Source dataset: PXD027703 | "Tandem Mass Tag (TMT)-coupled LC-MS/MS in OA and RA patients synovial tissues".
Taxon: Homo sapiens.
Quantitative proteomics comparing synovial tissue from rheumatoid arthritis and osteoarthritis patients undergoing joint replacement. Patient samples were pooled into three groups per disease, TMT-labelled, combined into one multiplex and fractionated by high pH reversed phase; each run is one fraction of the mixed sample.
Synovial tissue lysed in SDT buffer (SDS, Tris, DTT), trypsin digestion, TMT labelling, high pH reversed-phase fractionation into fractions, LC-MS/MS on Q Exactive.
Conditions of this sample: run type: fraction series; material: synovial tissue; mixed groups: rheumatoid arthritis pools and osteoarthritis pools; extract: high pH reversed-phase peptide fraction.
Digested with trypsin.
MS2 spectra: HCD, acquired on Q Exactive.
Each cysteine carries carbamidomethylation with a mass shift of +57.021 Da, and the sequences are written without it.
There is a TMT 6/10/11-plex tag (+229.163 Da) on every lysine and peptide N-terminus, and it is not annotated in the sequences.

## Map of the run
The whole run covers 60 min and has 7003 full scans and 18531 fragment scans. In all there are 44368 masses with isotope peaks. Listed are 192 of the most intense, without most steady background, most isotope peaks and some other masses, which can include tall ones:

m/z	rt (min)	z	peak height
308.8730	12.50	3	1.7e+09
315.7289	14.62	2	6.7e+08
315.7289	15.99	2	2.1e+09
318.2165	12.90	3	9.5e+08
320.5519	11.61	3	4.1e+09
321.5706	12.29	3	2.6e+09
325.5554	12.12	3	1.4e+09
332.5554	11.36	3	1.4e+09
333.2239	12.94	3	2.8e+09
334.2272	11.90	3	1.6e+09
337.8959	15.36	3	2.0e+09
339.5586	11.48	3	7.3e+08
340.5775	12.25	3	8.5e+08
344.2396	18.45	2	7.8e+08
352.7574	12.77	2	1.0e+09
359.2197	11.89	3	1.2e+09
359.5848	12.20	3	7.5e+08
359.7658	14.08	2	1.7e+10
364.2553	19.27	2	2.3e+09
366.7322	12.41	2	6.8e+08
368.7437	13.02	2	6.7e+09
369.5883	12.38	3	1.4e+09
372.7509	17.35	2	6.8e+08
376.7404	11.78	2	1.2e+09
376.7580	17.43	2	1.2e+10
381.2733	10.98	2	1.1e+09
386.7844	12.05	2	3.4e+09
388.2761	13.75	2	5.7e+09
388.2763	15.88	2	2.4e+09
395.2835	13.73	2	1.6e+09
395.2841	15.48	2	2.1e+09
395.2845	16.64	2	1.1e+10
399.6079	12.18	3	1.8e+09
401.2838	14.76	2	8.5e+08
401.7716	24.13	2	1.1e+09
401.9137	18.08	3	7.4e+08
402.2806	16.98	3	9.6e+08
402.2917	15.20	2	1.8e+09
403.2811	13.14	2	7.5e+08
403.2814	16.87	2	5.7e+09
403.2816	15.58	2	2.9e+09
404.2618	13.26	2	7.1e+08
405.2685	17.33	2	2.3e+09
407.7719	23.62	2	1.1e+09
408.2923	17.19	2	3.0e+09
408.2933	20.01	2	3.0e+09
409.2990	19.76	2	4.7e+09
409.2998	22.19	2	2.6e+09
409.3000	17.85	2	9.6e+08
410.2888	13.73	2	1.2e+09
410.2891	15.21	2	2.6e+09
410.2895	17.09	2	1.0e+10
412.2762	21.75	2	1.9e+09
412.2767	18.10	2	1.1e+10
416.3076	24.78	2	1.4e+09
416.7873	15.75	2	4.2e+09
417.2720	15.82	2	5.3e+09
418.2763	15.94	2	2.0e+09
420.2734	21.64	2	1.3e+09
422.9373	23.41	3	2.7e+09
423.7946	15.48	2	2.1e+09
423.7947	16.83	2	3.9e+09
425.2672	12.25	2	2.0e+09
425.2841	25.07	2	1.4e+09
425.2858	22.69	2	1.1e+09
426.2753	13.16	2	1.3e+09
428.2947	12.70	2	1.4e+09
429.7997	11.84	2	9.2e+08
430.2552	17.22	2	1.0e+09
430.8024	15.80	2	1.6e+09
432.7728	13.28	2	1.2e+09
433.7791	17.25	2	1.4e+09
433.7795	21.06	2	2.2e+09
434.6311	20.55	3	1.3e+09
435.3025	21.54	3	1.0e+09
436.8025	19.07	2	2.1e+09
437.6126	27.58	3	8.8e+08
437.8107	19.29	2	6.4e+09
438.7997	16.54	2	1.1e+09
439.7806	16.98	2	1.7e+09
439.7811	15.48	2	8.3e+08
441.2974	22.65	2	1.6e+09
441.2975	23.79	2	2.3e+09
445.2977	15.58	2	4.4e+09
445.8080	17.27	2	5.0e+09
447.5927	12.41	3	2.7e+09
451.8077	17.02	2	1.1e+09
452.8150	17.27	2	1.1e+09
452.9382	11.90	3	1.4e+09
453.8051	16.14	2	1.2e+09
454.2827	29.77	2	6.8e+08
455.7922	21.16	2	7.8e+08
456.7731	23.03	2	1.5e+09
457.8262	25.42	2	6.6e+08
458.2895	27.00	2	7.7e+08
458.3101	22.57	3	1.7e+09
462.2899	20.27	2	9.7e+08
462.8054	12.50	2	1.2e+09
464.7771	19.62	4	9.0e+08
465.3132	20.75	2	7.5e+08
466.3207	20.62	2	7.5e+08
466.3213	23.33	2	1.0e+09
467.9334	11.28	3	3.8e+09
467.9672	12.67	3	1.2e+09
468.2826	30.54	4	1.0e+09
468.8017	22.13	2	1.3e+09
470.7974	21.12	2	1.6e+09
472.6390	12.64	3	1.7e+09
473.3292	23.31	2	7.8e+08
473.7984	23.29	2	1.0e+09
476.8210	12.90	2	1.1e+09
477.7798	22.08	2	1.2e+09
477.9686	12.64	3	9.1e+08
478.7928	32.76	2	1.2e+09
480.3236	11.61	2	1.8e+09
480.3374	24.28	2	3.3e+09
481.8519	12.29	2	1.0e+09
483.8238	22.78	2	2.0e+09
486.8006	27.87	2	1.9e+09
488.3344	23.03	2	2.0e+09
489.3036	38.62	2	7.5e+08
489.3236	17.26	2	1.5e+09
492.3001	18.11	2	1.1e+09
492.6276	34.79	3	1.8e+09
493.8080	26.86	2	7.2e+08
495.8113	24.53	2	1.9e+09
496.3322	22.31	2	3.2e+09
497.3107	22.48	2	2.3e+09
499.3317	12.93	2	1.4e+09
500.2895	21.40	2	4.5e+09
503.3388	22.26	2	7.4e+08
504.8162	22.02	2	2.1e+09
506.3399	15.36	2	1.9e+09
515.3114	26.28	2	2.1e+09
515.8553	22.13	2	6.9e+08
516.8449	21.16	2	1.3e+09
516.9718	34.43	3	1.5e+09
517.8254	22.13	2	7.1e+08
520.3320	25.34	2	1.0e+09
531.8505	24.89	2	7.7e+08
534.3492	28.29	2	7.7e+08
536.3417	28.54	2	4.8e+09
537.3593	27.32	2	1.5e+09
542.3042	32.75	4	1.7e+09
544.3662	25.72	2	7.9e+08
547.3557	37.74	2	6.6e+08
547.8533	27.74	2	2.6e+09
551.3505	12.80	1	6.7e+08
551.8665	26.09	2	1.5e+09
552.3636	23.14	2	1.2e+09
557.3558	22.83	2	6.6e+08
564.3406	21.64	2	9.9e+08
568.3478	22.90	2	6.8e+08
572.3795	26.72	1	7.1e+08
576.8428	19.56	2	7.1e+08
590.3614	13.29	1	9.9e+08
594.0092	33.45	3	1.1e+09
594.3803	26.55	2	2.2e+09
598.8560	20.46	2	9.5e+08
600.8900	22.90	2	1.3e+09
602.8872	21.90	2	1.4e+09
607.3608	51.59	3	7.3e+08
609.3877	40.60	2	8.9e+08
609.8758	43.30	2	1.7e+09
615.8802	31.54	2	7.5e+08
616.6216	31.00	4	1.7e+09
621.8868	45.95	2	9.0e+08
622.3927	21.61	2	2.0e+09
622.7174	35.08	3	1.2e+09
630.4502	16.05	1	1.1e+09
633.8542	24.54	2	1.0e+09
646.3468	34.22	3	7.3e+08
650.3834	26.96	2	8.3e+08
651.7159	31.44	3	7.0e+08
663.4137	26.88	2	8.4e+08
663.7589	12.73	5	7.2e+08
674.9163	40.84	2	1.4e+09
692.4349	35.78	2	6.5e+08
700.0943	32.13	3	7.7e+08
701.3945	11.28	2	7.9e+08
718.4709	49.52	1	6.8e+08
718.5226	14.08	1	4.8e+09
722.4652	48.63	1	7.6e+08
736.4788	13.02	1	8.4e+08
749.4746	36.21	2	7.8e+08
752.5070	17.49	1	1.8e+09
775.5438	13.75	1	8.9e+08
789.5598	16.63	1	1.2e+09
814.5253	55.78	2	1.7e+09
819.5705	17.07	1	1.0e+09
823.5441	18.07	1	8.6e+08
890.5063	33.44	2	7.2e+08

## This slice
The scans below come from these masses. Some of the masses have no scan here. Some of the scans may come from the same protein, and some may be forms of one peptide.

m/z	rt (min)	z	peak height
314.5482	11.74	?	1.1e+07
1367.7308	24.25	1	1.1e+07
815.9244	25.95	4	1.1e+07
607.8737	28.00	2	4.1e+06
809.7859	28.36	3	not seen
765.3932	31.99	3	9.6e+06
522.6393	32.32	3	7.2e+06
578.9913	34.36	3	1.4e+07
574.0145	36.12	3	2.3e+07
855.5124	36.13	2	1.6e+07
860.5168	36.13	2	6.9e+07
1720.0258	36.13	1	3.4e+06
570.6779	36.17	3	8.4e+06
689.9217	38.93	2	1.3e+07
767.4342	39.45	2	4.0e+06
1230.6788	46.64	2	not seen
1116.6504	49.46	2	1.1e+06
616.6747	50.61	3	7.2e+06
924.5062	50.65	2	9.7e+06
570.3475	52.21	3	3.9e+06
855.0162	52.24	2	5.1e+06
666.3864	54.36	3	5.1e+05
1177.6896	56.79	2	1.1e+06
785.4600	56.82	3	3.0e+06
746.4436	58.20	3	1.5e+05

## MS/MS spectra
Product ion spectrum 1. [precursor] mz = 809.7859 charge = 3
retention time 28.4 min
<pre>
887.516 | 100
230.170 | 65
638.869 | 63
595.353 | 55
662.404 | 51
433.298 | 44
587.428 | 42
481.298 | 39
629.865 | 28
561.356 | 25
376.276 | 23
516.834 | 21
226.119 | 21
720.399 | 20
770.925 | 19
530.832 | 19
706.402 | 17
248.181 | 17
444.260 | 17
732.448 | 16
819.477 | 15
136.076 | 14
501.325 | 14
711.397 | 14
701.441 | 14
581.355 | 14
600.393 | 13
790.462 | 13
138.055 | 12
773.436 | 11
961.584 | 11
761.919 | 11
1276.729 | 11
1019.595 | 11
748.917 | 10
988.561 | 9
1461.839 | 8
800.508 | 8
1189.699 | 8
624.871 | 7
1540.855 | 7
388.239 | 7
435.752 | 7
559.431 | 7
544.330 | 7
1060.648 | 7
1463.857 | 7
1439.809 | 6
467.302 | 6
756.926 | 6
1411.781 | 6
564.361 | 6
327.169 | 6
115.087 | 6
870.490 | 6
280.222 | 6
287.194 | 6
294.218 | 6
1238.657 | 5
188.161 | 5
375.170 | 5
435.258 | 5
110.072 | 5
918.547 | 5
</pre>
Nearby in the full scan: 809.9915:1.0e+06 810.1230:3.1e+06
Peaks accounted for: 376.276 y1 +K | 433.298 y2 +G | 561.356 y3 +Q | 662.404 y4 +T | 790.462 y5 +Q | 887.516 y6 +P | 444.260 y6^2+ | 988.561 y7 +T | 1238.657 y9 +SY | 587.428 b1 +K | 294.218 b1^2+ | 961.584 b4 +PYN | 481.298 b4^2+ | 1060.648 b5 +V | 530.832 b5^2+ | 1189.699 b6 +E | 595.353 b6^2+ | 1276.729 b7 +S | 638.869 b7^2+ | 720.399 b8^2+ +Y | 1540.855 b9 +T | 770.925 b9^2+ | 544.330 y3-NH3 | 773.436 y5-NH3 | 870.490 y6-NH3 | 435.258 y6-H2O^2+ | 435.752 y6-NH3^2+ | 629.865 b7-H2O^2+ | 711.397 b8-H2O^2+ | 761.919 b9-H2O^2+ | 559.431 a1 | 226.119 PQ internal | 327.169 TPQ internal | 136.076 Imm-Y | 230.170 cleaved tag
ID: KPYNVESYTPQTQGK
ID confidence: very strong

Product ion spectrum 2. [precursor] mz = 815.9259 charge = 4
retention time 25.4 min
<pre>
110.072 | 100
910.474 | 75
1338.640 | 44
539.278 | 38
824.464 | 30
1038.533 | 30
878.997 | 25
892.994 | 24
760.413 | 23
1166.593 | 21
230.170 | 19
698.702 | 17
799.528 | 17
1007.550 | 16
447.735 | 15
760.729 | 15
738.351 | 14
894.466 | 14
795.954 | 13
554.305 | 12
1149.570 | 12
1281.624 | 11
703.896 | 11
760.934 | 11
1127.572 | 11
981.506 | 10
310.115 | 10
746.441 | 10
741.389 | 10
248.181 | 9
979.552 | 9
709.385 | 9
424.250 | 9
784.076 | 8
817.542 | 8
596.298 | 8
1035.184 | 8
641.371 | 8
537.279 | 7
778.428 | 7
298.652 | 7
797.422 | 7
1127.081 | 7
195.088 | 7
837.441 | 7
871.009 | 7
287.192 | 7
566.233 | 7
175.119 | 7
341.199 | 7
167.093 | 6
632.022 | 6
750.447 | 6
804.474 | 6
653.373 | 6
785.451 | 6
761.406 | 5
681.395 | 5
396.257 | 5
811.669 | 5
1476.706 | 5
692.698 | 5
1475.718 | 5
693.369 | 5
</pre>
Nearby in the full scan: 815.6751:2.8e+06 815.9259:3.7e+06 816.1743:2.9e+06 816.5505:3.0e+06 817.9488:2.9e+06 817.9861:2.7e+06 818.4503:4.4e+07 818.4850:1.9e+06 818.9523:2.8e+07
Peaks accounted for: no assignments
ID: unidentified

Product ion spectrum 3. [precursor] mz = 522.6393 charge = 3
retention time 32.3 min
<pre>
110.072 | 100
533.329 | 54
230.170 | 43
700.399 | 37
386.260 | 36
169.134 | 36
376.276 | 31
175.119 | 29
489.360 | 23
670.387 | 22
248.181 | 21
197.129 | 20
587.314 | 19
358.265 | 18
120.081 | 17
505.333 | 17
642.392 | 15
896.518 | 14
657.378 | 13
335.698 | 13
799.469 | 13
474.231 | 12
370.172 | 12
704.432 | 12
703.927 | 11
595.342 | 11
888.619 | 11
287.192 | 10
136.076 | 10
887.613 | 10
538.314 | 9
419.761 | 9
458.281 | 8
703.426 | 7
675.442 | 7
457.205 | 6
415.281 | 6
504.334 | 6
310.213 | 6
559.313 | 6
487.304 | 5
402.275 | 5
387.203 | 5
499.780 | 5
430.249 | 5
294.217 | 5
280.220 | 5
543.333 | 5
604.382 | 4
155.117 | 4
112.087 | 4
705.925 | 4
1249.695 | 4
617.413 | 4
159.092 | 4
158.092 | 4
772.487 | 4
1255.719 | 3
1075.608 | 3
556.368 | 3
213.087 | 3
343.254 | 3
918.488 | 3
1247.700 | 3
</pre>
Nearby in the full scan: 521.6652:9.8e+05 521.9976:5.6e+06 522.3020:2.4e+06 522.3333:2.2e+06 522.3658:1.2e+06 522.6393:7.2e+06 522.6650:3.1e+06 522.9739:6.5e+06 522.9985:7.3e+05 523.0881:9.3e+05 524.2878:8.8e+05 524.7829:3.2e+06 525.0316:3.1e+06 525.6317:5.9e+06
Peaks accounted for: 175.119 y1 +R | 387.203 y3 +PD | 474.231 y4 +S | 587.314 y5 +I | 700.399 y6 +I | 799.469 y7 +V | 896.518 y8 +P | 287.192 b1 +G | 386.260 b2 +V | 533.329 b3 +F | 670.387 b4 +H | 335.698 b4^2+ | 158.092 y1-NH3 | 370.172 y3-NH3 | 457.205 y4-NH3 | 358.265 a2 | 505.333 a3 | 642.392 a4 | 169.134 PV-CO internal | 197.129 PV internal | 213.087 PD internal | 310.213 PVI internal | 110.072 Imm-H | 112.087 Imm-R-NH3 | 120.081 Imm-F | 230.170 cleaved tag
ID: GVFHPVIISPDR
ID confidence: very strong

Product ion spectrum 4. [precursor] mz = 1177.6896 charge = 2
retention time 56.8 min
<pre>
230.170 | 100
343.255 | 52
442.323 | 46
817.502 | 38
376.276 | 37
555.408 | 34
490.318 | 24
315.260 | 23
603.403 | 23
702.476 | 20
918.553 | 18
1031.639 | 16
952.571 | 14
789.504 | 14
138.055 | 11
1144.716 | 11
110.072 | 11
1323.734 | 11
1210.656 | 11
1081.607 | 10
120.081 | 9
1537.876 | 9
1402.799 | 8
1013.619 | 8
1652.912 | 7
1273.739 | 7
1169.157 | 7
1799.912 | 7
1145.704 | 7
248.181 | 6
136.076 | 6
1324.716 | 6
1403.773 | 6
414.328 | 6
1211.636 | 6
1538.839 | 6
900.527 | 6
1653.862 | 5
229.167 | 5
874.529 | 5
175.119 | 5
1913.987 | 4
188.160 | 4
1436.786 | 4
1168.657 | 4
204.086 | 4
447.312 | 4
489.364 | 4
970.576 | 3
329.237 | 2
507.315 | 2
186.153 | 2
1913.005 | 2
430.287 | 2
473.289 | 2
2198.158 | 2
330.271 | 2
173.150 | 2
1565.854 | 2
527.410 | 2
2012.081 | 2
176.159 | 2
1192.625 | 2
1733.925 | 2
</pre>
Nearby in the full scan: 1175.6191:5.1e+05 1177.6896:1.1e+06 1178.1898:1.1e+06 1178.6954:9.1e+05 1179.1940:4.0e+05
Peaks accounted for: 376.276 y1 +K | 490.318 y2 +N | 603.403 y3 +L | 789.504 y5 +SV | 952.571 y6 +Y | 1081.607 y7 +E | 1210.656 y8 +E | 1323.734 y9 +L | 1537.876 y11 +TL | 343.255 b1 +I | 442.323 b2 +V | 555.408 b3 +L | 702.476 b4 +F | 817.502 b5 +D | 918.553 b6 +T | 1031.639 b7 +L | 1144.716 b8 +L | 1402.799 b10 +EE | 1565.854 b11 +Y | 1652.912 b12 +S | 473.289 y2-NH3 | 1192.625 y8-H2O | 900.527 b6-H2O | 1013.619 b7-H2O | 315.260 a1 | 414.328 a2 | 527.410 a3 | 1169.157 prec-NH3^2+ | 120.081 Imm-F | 136.076 Imm-Y | 230.170 cleaved tag
ID: IVLFDTLLEEYSVLNK
ID confidence: very strong

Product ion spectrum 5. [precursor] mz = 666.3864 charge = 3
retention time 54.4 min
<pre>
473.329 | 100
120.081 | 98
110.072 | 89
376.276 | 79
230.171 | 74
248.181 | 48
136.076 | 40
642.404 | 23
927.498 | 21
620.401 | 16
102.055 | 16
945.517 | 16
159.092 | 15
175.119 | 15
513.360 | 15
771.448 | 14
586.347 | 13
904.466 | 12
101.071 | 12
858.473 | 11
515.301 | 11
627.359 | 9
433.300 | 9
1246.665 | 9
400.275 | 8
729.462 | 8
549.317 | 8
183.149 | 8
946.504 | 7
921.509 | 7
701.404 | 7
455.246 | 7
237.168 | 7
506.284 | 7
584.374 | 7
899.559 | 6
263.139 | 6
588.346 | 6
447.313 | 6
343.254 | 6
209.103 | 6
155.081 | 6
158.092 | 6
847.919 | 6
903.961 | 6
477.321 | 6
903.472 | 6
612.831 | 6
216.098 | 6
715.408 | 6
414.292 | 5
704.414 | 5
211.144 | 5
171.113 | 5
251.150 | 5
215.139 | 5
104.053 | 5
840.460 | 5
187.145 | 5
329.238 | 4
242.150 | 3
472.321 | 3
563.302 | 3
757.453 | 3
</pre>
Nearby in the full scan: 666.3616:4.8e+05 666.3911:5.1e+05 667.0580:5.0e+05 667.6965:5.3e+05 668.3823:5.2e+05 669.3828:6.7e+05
Peaks accounted for: 376.276 y1 +K | 473.329 y2 +P | 237.168 y2^2+ | 620.401 y3 +F | 400.275 b2 +GL | 513.360 b3 +L | 642.404 b4 +E | 771.448 b5 +E | 858.473 b6 +S | 945.517 b7 +S | 840.460 b6-H2O | 927.498 b7-H2O | 1246.665 b10-H2O | 187.145 TL-CO internal | 215.139 TL internal | 102.055 Imm-E | 120.081 Imm-F | 230.171 cleaved tag
ID: GLLEESSFATLFPK
ID confidence: very strong

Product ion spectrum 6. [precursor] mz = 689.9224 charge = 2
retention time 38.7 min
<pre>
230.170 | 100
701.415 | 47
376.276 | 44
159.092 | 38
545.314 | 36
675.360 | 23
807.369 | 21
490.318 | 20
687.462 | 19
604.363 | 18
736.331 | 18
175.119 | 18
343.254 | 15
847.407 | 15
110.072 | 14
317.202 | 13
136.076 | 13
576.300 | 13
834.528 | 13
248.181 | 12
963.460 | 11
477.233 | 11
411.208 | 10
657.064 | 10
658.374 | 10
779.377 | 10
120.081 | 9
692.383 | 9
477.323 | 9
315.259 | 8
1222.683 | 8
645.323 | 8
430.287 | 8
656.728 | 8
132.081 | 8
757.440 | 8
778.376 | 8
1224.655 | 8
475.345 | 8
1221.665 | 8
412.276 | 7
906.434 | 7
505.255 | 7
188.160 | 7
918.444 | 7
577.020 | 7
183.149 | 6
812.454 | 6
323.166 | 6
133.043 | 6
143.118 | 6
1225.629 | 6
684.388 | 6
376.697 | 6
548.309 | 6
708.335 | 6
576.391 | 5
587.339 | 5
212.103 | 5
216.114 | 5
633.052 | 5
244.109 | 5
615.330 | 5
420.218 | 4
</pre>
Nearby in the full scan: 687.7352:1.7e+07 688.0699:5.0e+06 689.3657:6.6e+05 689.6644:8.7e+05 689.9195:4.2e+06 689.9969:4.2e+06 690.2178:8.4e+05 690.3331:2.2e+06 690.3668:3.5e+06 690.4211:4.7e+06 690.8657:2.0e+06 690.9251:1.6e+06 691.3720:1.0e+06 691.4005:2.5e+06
Peaks accounted for: 376.276 y1 +K | 477.323 y2 +T | 687.462 y4 +PL | 834.528 y5 +F | 317.202 b1 +S | 430.287 b2 +I | 545.314 b3 +D | 692.383 b4 +F | 412.276 b2-H2O | 120.081 Imm-F | 230.170 cleaved tag
ID: SIDFPLTK
ID confidence: very strong

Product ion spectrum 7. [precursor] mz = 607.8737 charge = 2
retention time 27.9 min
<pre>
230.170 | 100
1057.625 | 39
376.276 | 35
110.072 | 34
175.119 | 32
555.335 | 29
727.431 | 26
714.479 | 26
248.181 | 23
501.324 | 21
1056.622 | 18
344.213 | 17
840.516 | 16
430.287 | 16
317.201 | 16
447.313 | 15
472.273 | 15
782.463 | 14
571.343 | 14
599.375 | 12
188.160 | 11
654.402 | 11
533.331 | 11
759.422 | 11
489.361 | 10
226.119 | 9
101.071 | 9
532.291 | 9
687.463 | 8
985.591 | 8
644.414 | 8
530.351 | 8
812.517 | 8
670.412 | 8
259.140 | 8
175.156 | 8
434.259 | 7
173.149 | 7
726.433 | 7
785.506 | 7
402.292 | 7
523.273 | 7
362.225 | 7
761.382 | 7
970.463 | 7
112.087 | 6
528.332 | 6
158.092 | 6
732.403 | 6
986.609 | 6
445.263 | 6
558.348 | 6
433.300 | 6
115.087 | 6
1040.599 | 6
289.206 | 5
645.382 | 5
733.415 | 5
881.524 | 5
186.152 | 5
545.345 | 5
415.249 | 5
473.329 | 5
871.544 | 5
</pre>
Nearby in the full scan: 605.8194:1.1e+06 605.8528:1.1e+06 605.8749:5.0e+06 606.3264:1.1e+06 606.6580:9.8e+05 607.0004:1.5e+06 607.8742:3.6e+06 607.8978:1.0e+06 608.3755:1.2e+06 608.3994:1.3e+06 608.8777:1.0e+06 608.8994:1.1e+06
Peaks accounted for: 175.119 y1 +R | 545.345 y5 | 644.414 y6 +V | 871.544 y8 +QV | 344.213 b1 +N | 472.273 b2 +Q | 571.343 b3 +V | 670.412 b4 +V | 727.431 b5 +G | 840.516 b6 +L | 158.092 y1-NH3 | 259.140 y2-NH3 | 812.517 a6 | 101.071 Imm-Q | 112.087 Imm-R-NH3 | 230.170 cleaved tag
ID: NQVVGLVTR
ID confidence: very strong

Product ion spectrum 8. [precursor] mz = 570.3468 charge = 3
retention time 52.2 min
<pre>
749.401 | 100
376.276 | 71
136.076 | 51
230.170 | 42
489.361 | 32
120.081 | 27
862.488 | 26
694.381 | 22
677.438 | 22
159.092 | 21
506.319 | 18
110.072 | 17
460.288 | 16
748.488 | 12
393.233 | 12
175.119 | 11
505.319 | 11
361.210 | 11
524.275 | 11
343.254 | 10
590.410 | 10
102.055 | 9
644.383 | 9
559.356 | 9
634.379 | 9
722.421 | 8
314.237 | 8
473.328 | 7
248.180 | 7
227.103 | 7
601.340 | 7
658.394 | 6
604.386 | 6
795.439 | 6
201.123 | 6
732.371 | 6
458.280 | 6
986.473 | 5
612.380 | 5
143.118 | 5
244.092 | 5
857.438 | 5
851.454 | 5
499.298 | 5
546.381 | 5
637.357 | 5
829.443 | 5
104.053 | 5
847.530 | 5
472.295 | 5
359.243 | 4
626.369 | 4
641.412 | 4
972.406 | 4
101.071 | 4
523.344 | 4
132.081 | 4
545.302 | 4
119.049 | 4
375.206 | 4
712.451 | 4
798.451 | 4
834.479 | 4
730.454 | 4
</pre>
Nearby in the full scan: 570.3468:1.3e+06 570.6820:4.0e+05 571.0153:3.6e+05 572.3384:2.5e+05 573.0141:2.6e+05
Peaks accounted for: 376.276 y1 +K | 489.361 y2 +L | 590.410 y3 +T | 677.438 y4 +S | 748.488 y5 +A | 393.233 b1 +Y | 506.319 b2 +I | 634.379 b3 +Q | 749.401 b4 +D | 862.488 b5 +I | 732.371 b4-NH3 | 244.092 QD internal | 101.071 Imm-Q | 136.076 Imm-Y | 230.170 cleaved tag
ID: YIQDIVASTLK
ID confidence: very strong

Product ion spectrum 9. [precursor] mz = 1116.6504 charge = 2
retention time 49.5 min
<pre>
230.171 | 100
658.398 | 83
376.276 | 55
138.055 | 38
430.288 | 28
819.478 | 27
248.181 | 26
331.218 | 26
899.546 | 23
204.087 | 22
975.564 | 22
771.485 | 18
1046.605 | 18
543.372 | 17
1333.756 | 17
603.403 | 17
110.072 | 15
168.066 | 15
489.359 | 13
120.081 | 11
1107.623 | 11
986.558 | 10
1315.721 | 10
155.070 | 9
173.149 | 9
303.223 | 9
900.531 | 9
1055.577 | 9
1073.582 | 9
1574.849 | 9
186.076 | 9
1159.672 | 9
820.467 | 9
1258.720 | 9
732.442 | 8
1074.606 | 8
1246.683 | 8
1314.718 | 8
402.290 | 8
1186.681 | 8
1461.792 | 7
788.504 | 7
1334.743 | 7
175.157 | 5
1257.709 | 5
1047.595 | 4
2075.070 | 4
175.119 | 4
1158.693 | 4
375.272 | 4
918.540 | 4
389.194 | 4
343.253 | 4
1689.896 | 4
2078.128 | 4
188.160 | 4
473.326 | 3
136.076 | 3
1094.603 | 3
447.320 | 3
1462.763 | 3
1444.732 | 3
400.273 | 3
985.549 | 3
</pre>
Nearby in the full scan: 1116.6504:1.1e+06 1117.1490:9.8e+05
Peaks accounted for: 376.276 y1 +K | 489.359 y2 +L | 603.403 y3 +N | 732.442 y4 +E | 819.478 y5 +S | 918.540 y6 +V | 975.564 y7 +G | 1046.605 y8 +A | 1159.672 y9 +L | 1333.756 y11 +SS | 1461.792 y12 +Q | 1689.896 y14 +DL | 331.218 b1 +T | 430.288 b2 +V | 543.372 b3 +L | 658.398 b4 +D | 771.485 b5 +L | 899.546 b6 +Q | 986.558 b7 +S | 1186.681 b9 +SL | 1257.709 b10 +A | 900.531 y6-H2O | 1315.721 y11-H2O | 1055.577 b8-H2O | 303.223 a1 | 402.290 a2 | 1158.693 a9 | 1107.623 prec-H2O^2+ | 230.171 cleaved tag
ID: TVLDLQSSLAGVSENLK
ID confidence: very strong

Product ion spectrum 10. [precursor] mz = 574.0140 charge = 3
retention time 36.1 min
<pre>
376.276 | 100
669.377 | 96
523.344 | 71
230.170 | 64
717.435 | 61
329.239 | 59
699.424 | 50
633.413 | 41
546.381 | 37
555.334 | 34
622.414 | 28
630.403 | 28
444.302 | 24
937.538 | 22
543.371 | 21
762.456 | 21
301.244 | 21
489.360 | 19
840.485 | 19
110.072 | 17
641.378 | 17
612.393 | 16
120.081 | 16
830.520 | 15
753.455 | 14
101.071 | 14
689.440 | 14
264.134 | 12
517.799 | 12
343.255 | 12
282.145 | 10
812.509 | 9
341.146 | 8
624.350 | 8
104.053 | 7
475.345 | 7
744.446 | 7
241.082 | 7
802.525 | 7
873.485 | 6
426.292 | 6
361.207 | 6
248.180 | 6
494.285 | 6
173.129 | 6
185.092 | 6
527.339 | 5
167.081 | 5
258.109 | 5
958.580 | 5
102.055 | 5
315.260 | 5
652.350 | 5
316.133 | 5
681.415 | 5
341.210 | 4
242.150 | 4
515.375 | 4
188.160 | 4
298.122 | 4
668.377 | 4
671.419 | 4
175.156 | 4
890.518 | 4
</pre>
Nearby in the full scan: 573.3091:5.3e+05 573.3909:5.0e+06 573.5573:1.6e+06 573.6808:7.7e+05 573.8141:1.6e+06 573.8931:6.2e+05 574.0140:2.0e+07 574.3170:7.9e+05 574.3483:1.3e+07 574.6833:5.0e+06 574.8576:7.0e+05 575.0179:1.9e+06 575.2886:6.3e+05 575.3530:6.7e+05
Peaks accounted for: 376.276 y1 +K | 489.360 y2 +L | 546.381 y3 +G | 633.413 y4 +S | 762.456 y5 +E | 890.518 y6 +Q | 343.255 b1 +L | 444.302 b2 +T | 543.371 b3 +V | 630.403 b4 +S | 717.435 b5 +S | 830.520 b6 +L | 958.580 b7 +Q | 744.446 y5-H2O | 873.485 y6-NH3 | 426.292 b2-H2O | 612.393 b4-H2O | 699.424 b5-H2O | 812.509 b6-H2O | 315.260 a1 | 515.375 a3 | 689.440 a5 | 802.525 a6 | 242.150 LQ internal | 258.109 QE internal | 101.071 Imm-Q | 102.055 Imm-E | 230.170 cleaved tag
ID: LTVSSLQESGLK
ID confidence: very strong

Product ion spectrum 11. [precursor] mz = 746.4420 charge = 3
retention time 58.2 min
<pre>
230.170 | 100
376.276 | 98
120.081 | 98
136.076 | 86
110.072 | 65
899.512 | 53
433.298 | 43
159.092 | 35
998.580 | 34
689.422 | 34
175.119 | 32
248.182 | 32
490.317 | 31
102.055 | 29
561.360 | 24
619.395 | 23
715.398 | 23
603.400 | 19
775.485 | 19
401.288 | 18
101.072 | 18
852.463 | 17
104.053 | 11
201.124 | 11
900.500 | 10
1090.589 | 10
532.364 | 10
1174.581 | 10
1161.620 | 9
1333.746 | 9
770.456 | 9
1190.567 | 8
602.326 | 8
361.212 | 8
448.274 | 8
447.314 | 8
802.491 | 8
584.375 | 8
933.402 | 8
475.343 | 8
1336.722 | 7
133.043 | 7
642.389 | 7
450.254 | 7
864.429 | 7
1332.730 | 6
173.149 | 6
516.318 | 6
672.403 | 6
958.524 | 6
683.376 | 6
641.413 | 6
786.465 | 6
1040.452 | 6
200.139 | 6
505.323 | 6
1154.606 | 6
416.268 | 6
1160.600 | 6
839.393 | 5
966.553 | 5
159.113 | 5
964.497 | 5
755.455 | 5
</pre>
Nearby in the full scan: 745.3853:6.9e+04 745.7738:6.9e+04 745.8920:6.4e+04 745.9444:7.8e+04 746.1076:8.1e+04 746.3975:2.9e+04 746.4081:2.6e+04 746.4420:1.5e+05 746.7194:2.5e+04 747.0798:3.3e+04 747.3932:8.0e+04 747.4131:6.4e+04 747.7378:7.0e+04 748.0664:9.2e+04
Peaks accounted for: 376.276 y1 +K | 433.298 y2 +G | 532.364 y3 +V | 619.395 y4 +S | 775.485 y6 +GV | 641.413 b5 | 770.456 b6 +E | 899.512 b7 +E | 998.580 b8 +V | 1161.620 b9 +Y | 416.268 y2-NH3 | 102.055 Imm-E | 136.076 Imm-Y | 230.170 cleaved tag
ID: IGGAIEEVYVSLGVSVGK selected as M+2
ID confidence: very strong

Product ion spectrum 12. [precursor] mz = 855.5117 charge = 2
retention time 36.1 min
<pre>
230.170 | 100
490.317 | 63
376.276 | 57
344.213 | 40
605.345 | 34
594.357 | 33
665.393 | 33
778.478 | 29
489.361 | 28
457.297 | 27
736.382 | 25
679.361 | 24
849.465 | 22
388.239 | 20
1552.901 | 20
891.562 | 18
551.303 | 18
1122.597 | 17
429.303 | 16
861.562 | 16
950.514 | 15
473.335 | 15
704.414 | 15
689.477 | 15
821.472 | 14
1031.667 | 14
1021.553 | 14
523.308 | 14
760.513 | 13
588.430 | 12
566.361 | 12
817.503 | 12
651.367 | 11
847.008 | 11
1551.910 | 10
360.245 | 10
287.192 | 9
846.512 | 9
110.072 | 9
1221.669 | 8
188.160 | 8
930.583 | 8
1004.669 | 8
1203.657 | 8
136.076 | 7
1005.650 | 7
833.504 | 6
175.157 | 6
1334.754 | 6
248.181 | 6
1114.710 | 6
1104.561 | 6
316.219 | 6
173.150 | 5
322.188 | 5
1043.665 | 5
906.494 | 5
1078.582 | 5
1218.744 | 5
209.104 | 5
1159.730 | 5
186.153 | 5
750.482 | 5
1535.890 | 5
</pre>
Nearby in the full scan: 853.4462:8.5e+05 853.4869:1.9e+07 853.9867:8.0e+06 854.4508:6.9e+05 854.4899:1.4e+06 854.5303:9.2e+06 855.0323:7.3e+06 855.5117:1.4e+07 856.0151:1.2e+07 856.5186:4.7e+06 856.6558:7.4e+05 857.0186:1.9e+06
Peaks accounted for: 376.276 y1 +K | 489.361 y2 +L | 588.430 y3 +V | 689.477 y4 +T | 760.513 y5 +A | 861.562 y6 +T | 1031.667 y8 +GL | 1159.730 y9 +Q | 287.192 b1 +G | 388.239 b2 +T | 551.303 b3 +Y | 679.361 b4 +Q | 736.382 b5 +G | 849.465 b6 +L | 950.514 b7 +T | 1021.553 b8 +A | 1122.597 b9 +T | 1221.669 b10 +V | 1334.754 b11 +L | 1203.657 b10-H2O | 360.245 a2 | 523.308 a3 | 651.367 a4 | 821.472 a6 | 846.512 prec-H2O^2+ | 847.008 prec-NH3^2+ | 136.076 Imm-Y | 230.170 cleaved tag
ID: GTYQGLTATVLK
ID confidence: very strong

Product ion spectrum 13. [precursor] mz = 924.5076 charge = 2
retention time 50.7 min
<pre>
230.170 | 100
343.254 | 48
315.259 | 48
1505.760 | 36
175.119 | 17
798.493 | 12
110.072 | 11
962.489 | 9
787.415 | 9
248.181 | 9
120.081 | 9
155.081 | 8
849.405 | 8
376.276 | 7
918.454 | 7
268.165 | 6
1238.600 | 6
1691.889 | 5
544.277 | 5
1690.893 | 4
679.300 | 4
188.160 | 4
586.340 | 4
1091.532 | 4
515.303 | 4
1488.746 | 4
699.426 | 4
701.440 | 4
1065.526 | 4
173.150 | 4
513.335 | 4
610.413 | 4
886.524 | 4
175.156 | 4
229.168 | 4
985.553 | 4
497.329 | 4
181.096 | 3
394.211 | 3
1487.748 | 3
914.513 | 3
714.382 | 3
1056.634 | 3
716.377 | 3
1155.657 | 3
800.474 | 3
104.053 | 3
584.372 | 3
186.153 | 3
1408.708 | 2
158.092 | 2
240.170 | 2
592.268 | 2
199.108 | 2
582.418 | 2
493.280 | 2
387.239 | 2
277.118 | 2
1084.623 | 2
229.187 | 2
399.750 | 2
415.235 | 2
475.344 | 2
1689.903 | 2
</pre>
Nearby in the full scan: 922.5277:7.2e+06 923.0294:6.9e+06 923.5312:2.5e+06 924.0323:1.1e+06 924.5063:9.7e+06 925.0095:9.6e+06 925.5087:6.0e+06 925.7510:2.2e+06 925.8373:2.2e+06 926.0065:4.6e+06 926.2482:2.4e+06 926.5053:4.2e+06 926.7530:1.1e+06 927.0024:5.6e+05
Peaks accounted for: 175.119 y1 +R | 592.268 y5 | 679.300 y6 +S | 849.405 y8 +GI | 962.489 y9 +L | 1091.532 y10 +E | 1238.600 y11 +F | 1408.708 y13 +GI | 1505.760 y14 +P | 343.254 b1 +I | 497.329 b3 +PG | 610.413 b4 +I | 886.524 b6 +FE | 1056.634 b8 +LG | 158.092 y1-NH3 | 1487.748 y14-H2O | 1488.746 y14-NH3 | 315.259 a1 | 582.418 a4 | 155.081 PG internal | 268.165 PGI internal | 277.118 FE internal | 415.235 PGIF internal | 544.277 PGIFE internal | 120.081 Imm-F | 230.170 cleaved tag
ID: IPGIFELGISSQSDR
ID confidence: very strong

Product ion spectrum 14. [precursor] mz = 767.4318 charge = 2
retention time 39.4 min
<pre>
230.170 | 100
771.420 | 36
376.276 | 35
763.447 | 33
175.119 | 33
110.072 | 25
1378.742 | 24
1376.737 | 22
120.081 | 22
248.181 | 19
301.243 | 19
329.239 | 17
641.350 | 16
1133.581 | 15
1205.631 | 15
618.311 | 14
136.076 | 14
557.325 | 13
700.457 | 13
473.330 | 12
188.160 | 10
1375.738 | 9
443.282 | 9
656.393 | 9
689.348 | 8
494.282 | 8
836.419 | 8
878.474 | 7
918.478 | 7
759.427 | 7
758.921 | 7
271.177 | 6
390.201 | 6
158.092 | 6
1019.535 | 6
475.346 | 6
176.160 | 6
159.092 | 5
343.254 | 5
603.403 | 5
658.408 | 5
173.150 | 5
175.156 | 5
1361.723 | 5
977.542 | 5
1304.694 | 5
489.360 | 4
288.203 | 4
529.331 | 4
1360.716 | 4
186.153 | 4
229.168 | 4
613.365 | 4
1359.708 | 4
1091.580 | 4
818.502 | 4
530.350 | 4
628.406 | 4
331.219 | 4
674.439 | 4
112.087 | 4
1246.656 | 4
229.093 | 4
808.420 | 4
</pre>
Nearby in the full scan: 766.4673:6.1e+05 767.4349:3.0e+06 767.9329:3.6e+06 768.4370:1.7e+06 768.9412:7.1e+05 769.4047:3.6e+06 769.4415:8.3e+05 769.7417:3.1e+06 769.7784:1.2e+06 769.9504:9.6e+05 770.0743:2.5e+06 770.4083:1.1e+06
Peaks accounted for: 175.119 y1 +R | 288.203 y2 +I | 763.447 y6 | 878.474 y7 +D | 977.542 y8 +V | 1091.580 y9 +N | 1205.631 y10 +N | 329.239 b1 +V | 443.282 b2 +N | 557.325 b3 +N | 656.393 b4 +V | 771.420 b5 +D | 1019.535 b7 +FT | 1133.581 b8 +N | 1246.656 b9 +I | 158.092 y1-NH3 | 271.177 y2-NH3 | 301.243 a1 | 529.331 a3 | 758.921 prec-NH3^2+ | 112.087 Imm-R-NH3 | 120.081 Imm-F | 230.170 cleaved tag | 759.427 prec-NH3^2+ isotope
ID: VNNVDFTNIIR
ID confidence: very strong

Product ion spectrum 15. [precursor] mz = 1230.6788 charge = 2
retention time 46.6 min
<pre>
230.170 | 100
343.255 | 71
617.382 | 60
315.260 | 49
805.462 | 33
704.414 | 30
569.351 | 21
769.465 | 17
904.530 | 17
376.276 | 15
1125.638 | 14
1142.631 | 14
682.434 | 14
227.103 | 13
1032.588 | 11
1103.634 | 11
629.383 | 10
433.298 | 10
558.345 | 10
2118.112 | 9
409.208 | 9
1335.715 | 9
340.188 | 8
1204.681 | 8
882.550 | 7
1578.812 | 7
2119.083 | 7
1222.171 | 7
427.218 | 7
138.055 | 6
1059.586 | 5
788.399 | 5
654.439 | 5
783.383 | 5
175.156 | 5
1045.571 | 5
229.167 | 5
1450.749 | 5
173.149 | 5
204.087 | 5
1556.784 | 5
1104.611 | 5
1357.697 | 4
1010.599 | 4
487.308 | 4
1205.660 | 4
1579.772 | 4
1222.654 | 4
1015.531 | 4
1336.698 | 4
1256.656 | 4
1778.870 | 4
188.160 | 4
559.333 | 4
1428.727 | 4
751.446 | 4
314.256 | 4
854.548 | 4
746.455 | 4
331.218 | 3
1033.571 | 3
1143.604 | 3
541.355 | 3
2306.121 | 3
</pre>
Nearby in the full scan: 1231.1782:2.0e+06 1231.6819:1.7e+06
Peaks accounted for: 376.276 y1 +K | 433.298 y2 +G | 617.382 y4 +PS | 704.414 y5 +S | 805.462 y6 +T | 904.530 y7 +V | 1032.588 y8 +Q | 1103.634 y9 +A | 1204.681 y10 +T | 1335.715 y11 +M | 1450.749 y12 +D | 1578.812 y13 +Q | 2118.112 y18 | 343.255 b1 +I | 569.351 b3 +PE | 682.434 b4 +I | 769.465 b5 +S | 882.550 b6 +I | 1125.638 b8 +QD | 315.260 a1 | 541.355 a3 | 654.439 a4 | 1222.171 prec-NH3^2+ | 227.103 PE internal | 340.188 PEI internal | 427.218 PEIS internal | 230.170 cleaved tag
ID: IPEISIQDMTAQVTSPSGK
ID confidence: very strong

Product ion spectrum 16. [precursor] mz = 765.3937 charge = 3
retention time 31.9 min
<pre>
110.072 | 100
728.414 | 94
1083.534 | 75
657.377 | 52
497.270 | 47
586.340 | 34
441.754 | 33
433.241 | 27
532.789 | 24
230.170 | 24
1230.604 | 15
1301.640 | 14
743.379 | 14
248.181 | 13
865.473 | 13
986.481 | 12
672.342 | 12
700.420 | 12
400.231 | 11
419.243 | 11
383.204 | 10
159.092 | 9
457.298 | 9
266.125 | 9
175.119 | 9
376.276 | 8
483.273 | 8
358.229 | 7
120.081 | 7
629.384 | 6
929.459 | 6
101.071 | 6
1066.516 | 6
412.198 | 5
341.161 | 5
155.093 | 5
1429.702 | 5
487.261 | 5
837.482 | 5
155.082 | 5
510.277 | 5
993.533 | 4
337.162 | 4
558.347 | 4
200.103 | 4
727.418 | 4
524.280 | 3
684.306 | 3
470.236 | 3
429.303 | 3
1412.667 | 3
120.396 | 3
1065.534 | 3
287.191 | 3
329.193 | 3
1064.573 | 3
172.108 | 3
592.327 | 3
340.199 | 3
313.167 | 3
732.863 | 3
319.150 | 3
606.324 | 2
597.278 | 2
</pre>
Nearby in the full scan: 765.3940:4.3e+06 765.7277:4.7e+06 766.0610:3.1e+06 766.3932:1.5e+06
Peaks accounted for: 175.119 y1 +R | 400.231 y4 +PGA | 487.261 y5 +S | 672.342 y7 +GQ | 743.379 y8 +A | 929.459 y9 +W | 986.481 y10 +G | 1083.534 y11 +P | 1230.604 y12 +F | 1301.640 y13 +A | 1429.702 y14 +Q | 287.191 b1 +G | 358.229 b2 +A | 457.298 b3 +V | 586.340 b4 +E | 657.377 b5 +A | 728.414 b6 +A | 865.473 b7 +H | 433.241 b7^2+ | 993.533 b8 +Q | 497.270 b8^2+ | 1064.573 b9 +A | 532.789 b9^2+ | 606.324 b10^2+ +F | 383.204 y4-NH3 | 470.236 y5-NH3 | 1066.516 y11-NH3 | 1412.667 y14-NH3 | 524.280 b9-NH3^2+ | 429.303 a3 | 558.347 a4 | 629.384 a5 | 700.420 a6 | 837.482 a7 | 155.082 PG internal | 172.108 QA-CO internal | 200.103 QA internal | 266.125 HQ internal | 337.162 AHQ internal | 341.161 PGW internal | 412.198 PGWA internal | 597.278 PGWAGQ internal | 101.071 Imm-Q | 110.072 Imm-H | 120.081 Imm-F | 159.092 Imm-W | 230.170 cleaved tag
ID: GAVEAAHQAFPGWAGQSPGAR
ID confidence: very strong

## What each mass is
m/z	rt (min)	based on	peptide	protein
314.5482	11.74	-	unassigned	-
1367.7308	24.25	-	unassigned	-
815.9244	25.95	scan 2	unassigned	-
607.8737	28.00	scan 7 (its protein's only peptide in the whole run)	NQVVGLVTR	CLCN7 (rests on one peptide)
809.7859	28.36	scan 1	KPYNVESYTPQTQGK	C8B
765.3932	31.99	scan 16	GAVEAAHQAFPGWAGQSPGAR	ALDH16A1
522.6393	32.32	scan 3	GVFHPVIISPDR	AOX1
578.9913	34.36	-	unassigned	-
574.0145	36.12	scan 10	LTVSSLQESGLK	FLNA
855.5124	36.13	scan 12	GTYQGLTATVLK	SLC25A1
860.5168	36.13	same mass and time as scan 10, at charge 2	LTVSSLQESGLK	FLNA
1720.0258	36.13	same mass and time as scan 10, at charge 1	LTVSSLQESGLK	FLNA
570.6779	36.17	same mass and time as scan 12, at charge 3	GTYQGLTATVLK	SLC25A1
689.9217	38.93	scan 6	SIDFPLTK	ZMPSTE24
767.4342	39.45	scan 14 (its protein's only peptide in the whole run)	VNNVDFTNIIR	TJP1 (rests on one peptide)
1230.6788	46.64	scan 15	IPEISIQDMTAQVTSPSGK	FLNA
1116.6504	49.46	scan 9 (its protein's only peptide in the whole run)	TVLDLQSSLAGVSENLK	EMILIN2 (rests on one peptide)
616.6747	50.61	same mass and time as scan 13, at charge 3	IPGIFELGISSQSDR	C8B
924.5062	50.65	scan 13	IPGIFELGISSQSDR	C8B
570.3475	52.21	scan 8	YIQDIVASTLK	AOX1
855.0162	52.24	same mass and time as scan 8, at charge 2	YIQDIVASTLK	AOX1
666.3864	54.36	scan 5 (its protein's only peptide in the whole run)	GLLEESSFATLFPK	KRR1 (rests on one peptide)
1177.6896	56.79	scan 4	IVLFDTLLEEYSVLNK	ZMPSTE24
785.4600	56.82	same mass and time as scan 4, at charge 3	IVLFDTLLEEYSVLNK	ZMPSTE24
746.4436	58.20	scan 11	IGGAIEEVYVSLGVSVGK selected as M+2	C8B

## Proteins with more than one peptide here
- Scans 1, 11 and 13: 3 peptides of Complement component C8 beta chain (C8B, P07358). These scans cover residues 212-226, 260-274 and 385-402 of its 591 residues.
- Scans 3 and 8: 2 peptides of Aldehyde oxidase (AOX1, Q06278). These scans cover residues 279-290 and 780-790 of its 1338 residues.
- Scans 4 and 6: 2 peptides of CAAX prenyl protease 1 homolog (ZMPSTE24, O75844). These scans cover residues 244-251 and 277-292 of its 475 residues.
- Scans 10 and 15: 2 peptides of Filamin-A (FLNA, P21333). These scans cover residues 2166-2184 and 2335-2346 of its 2647 residues.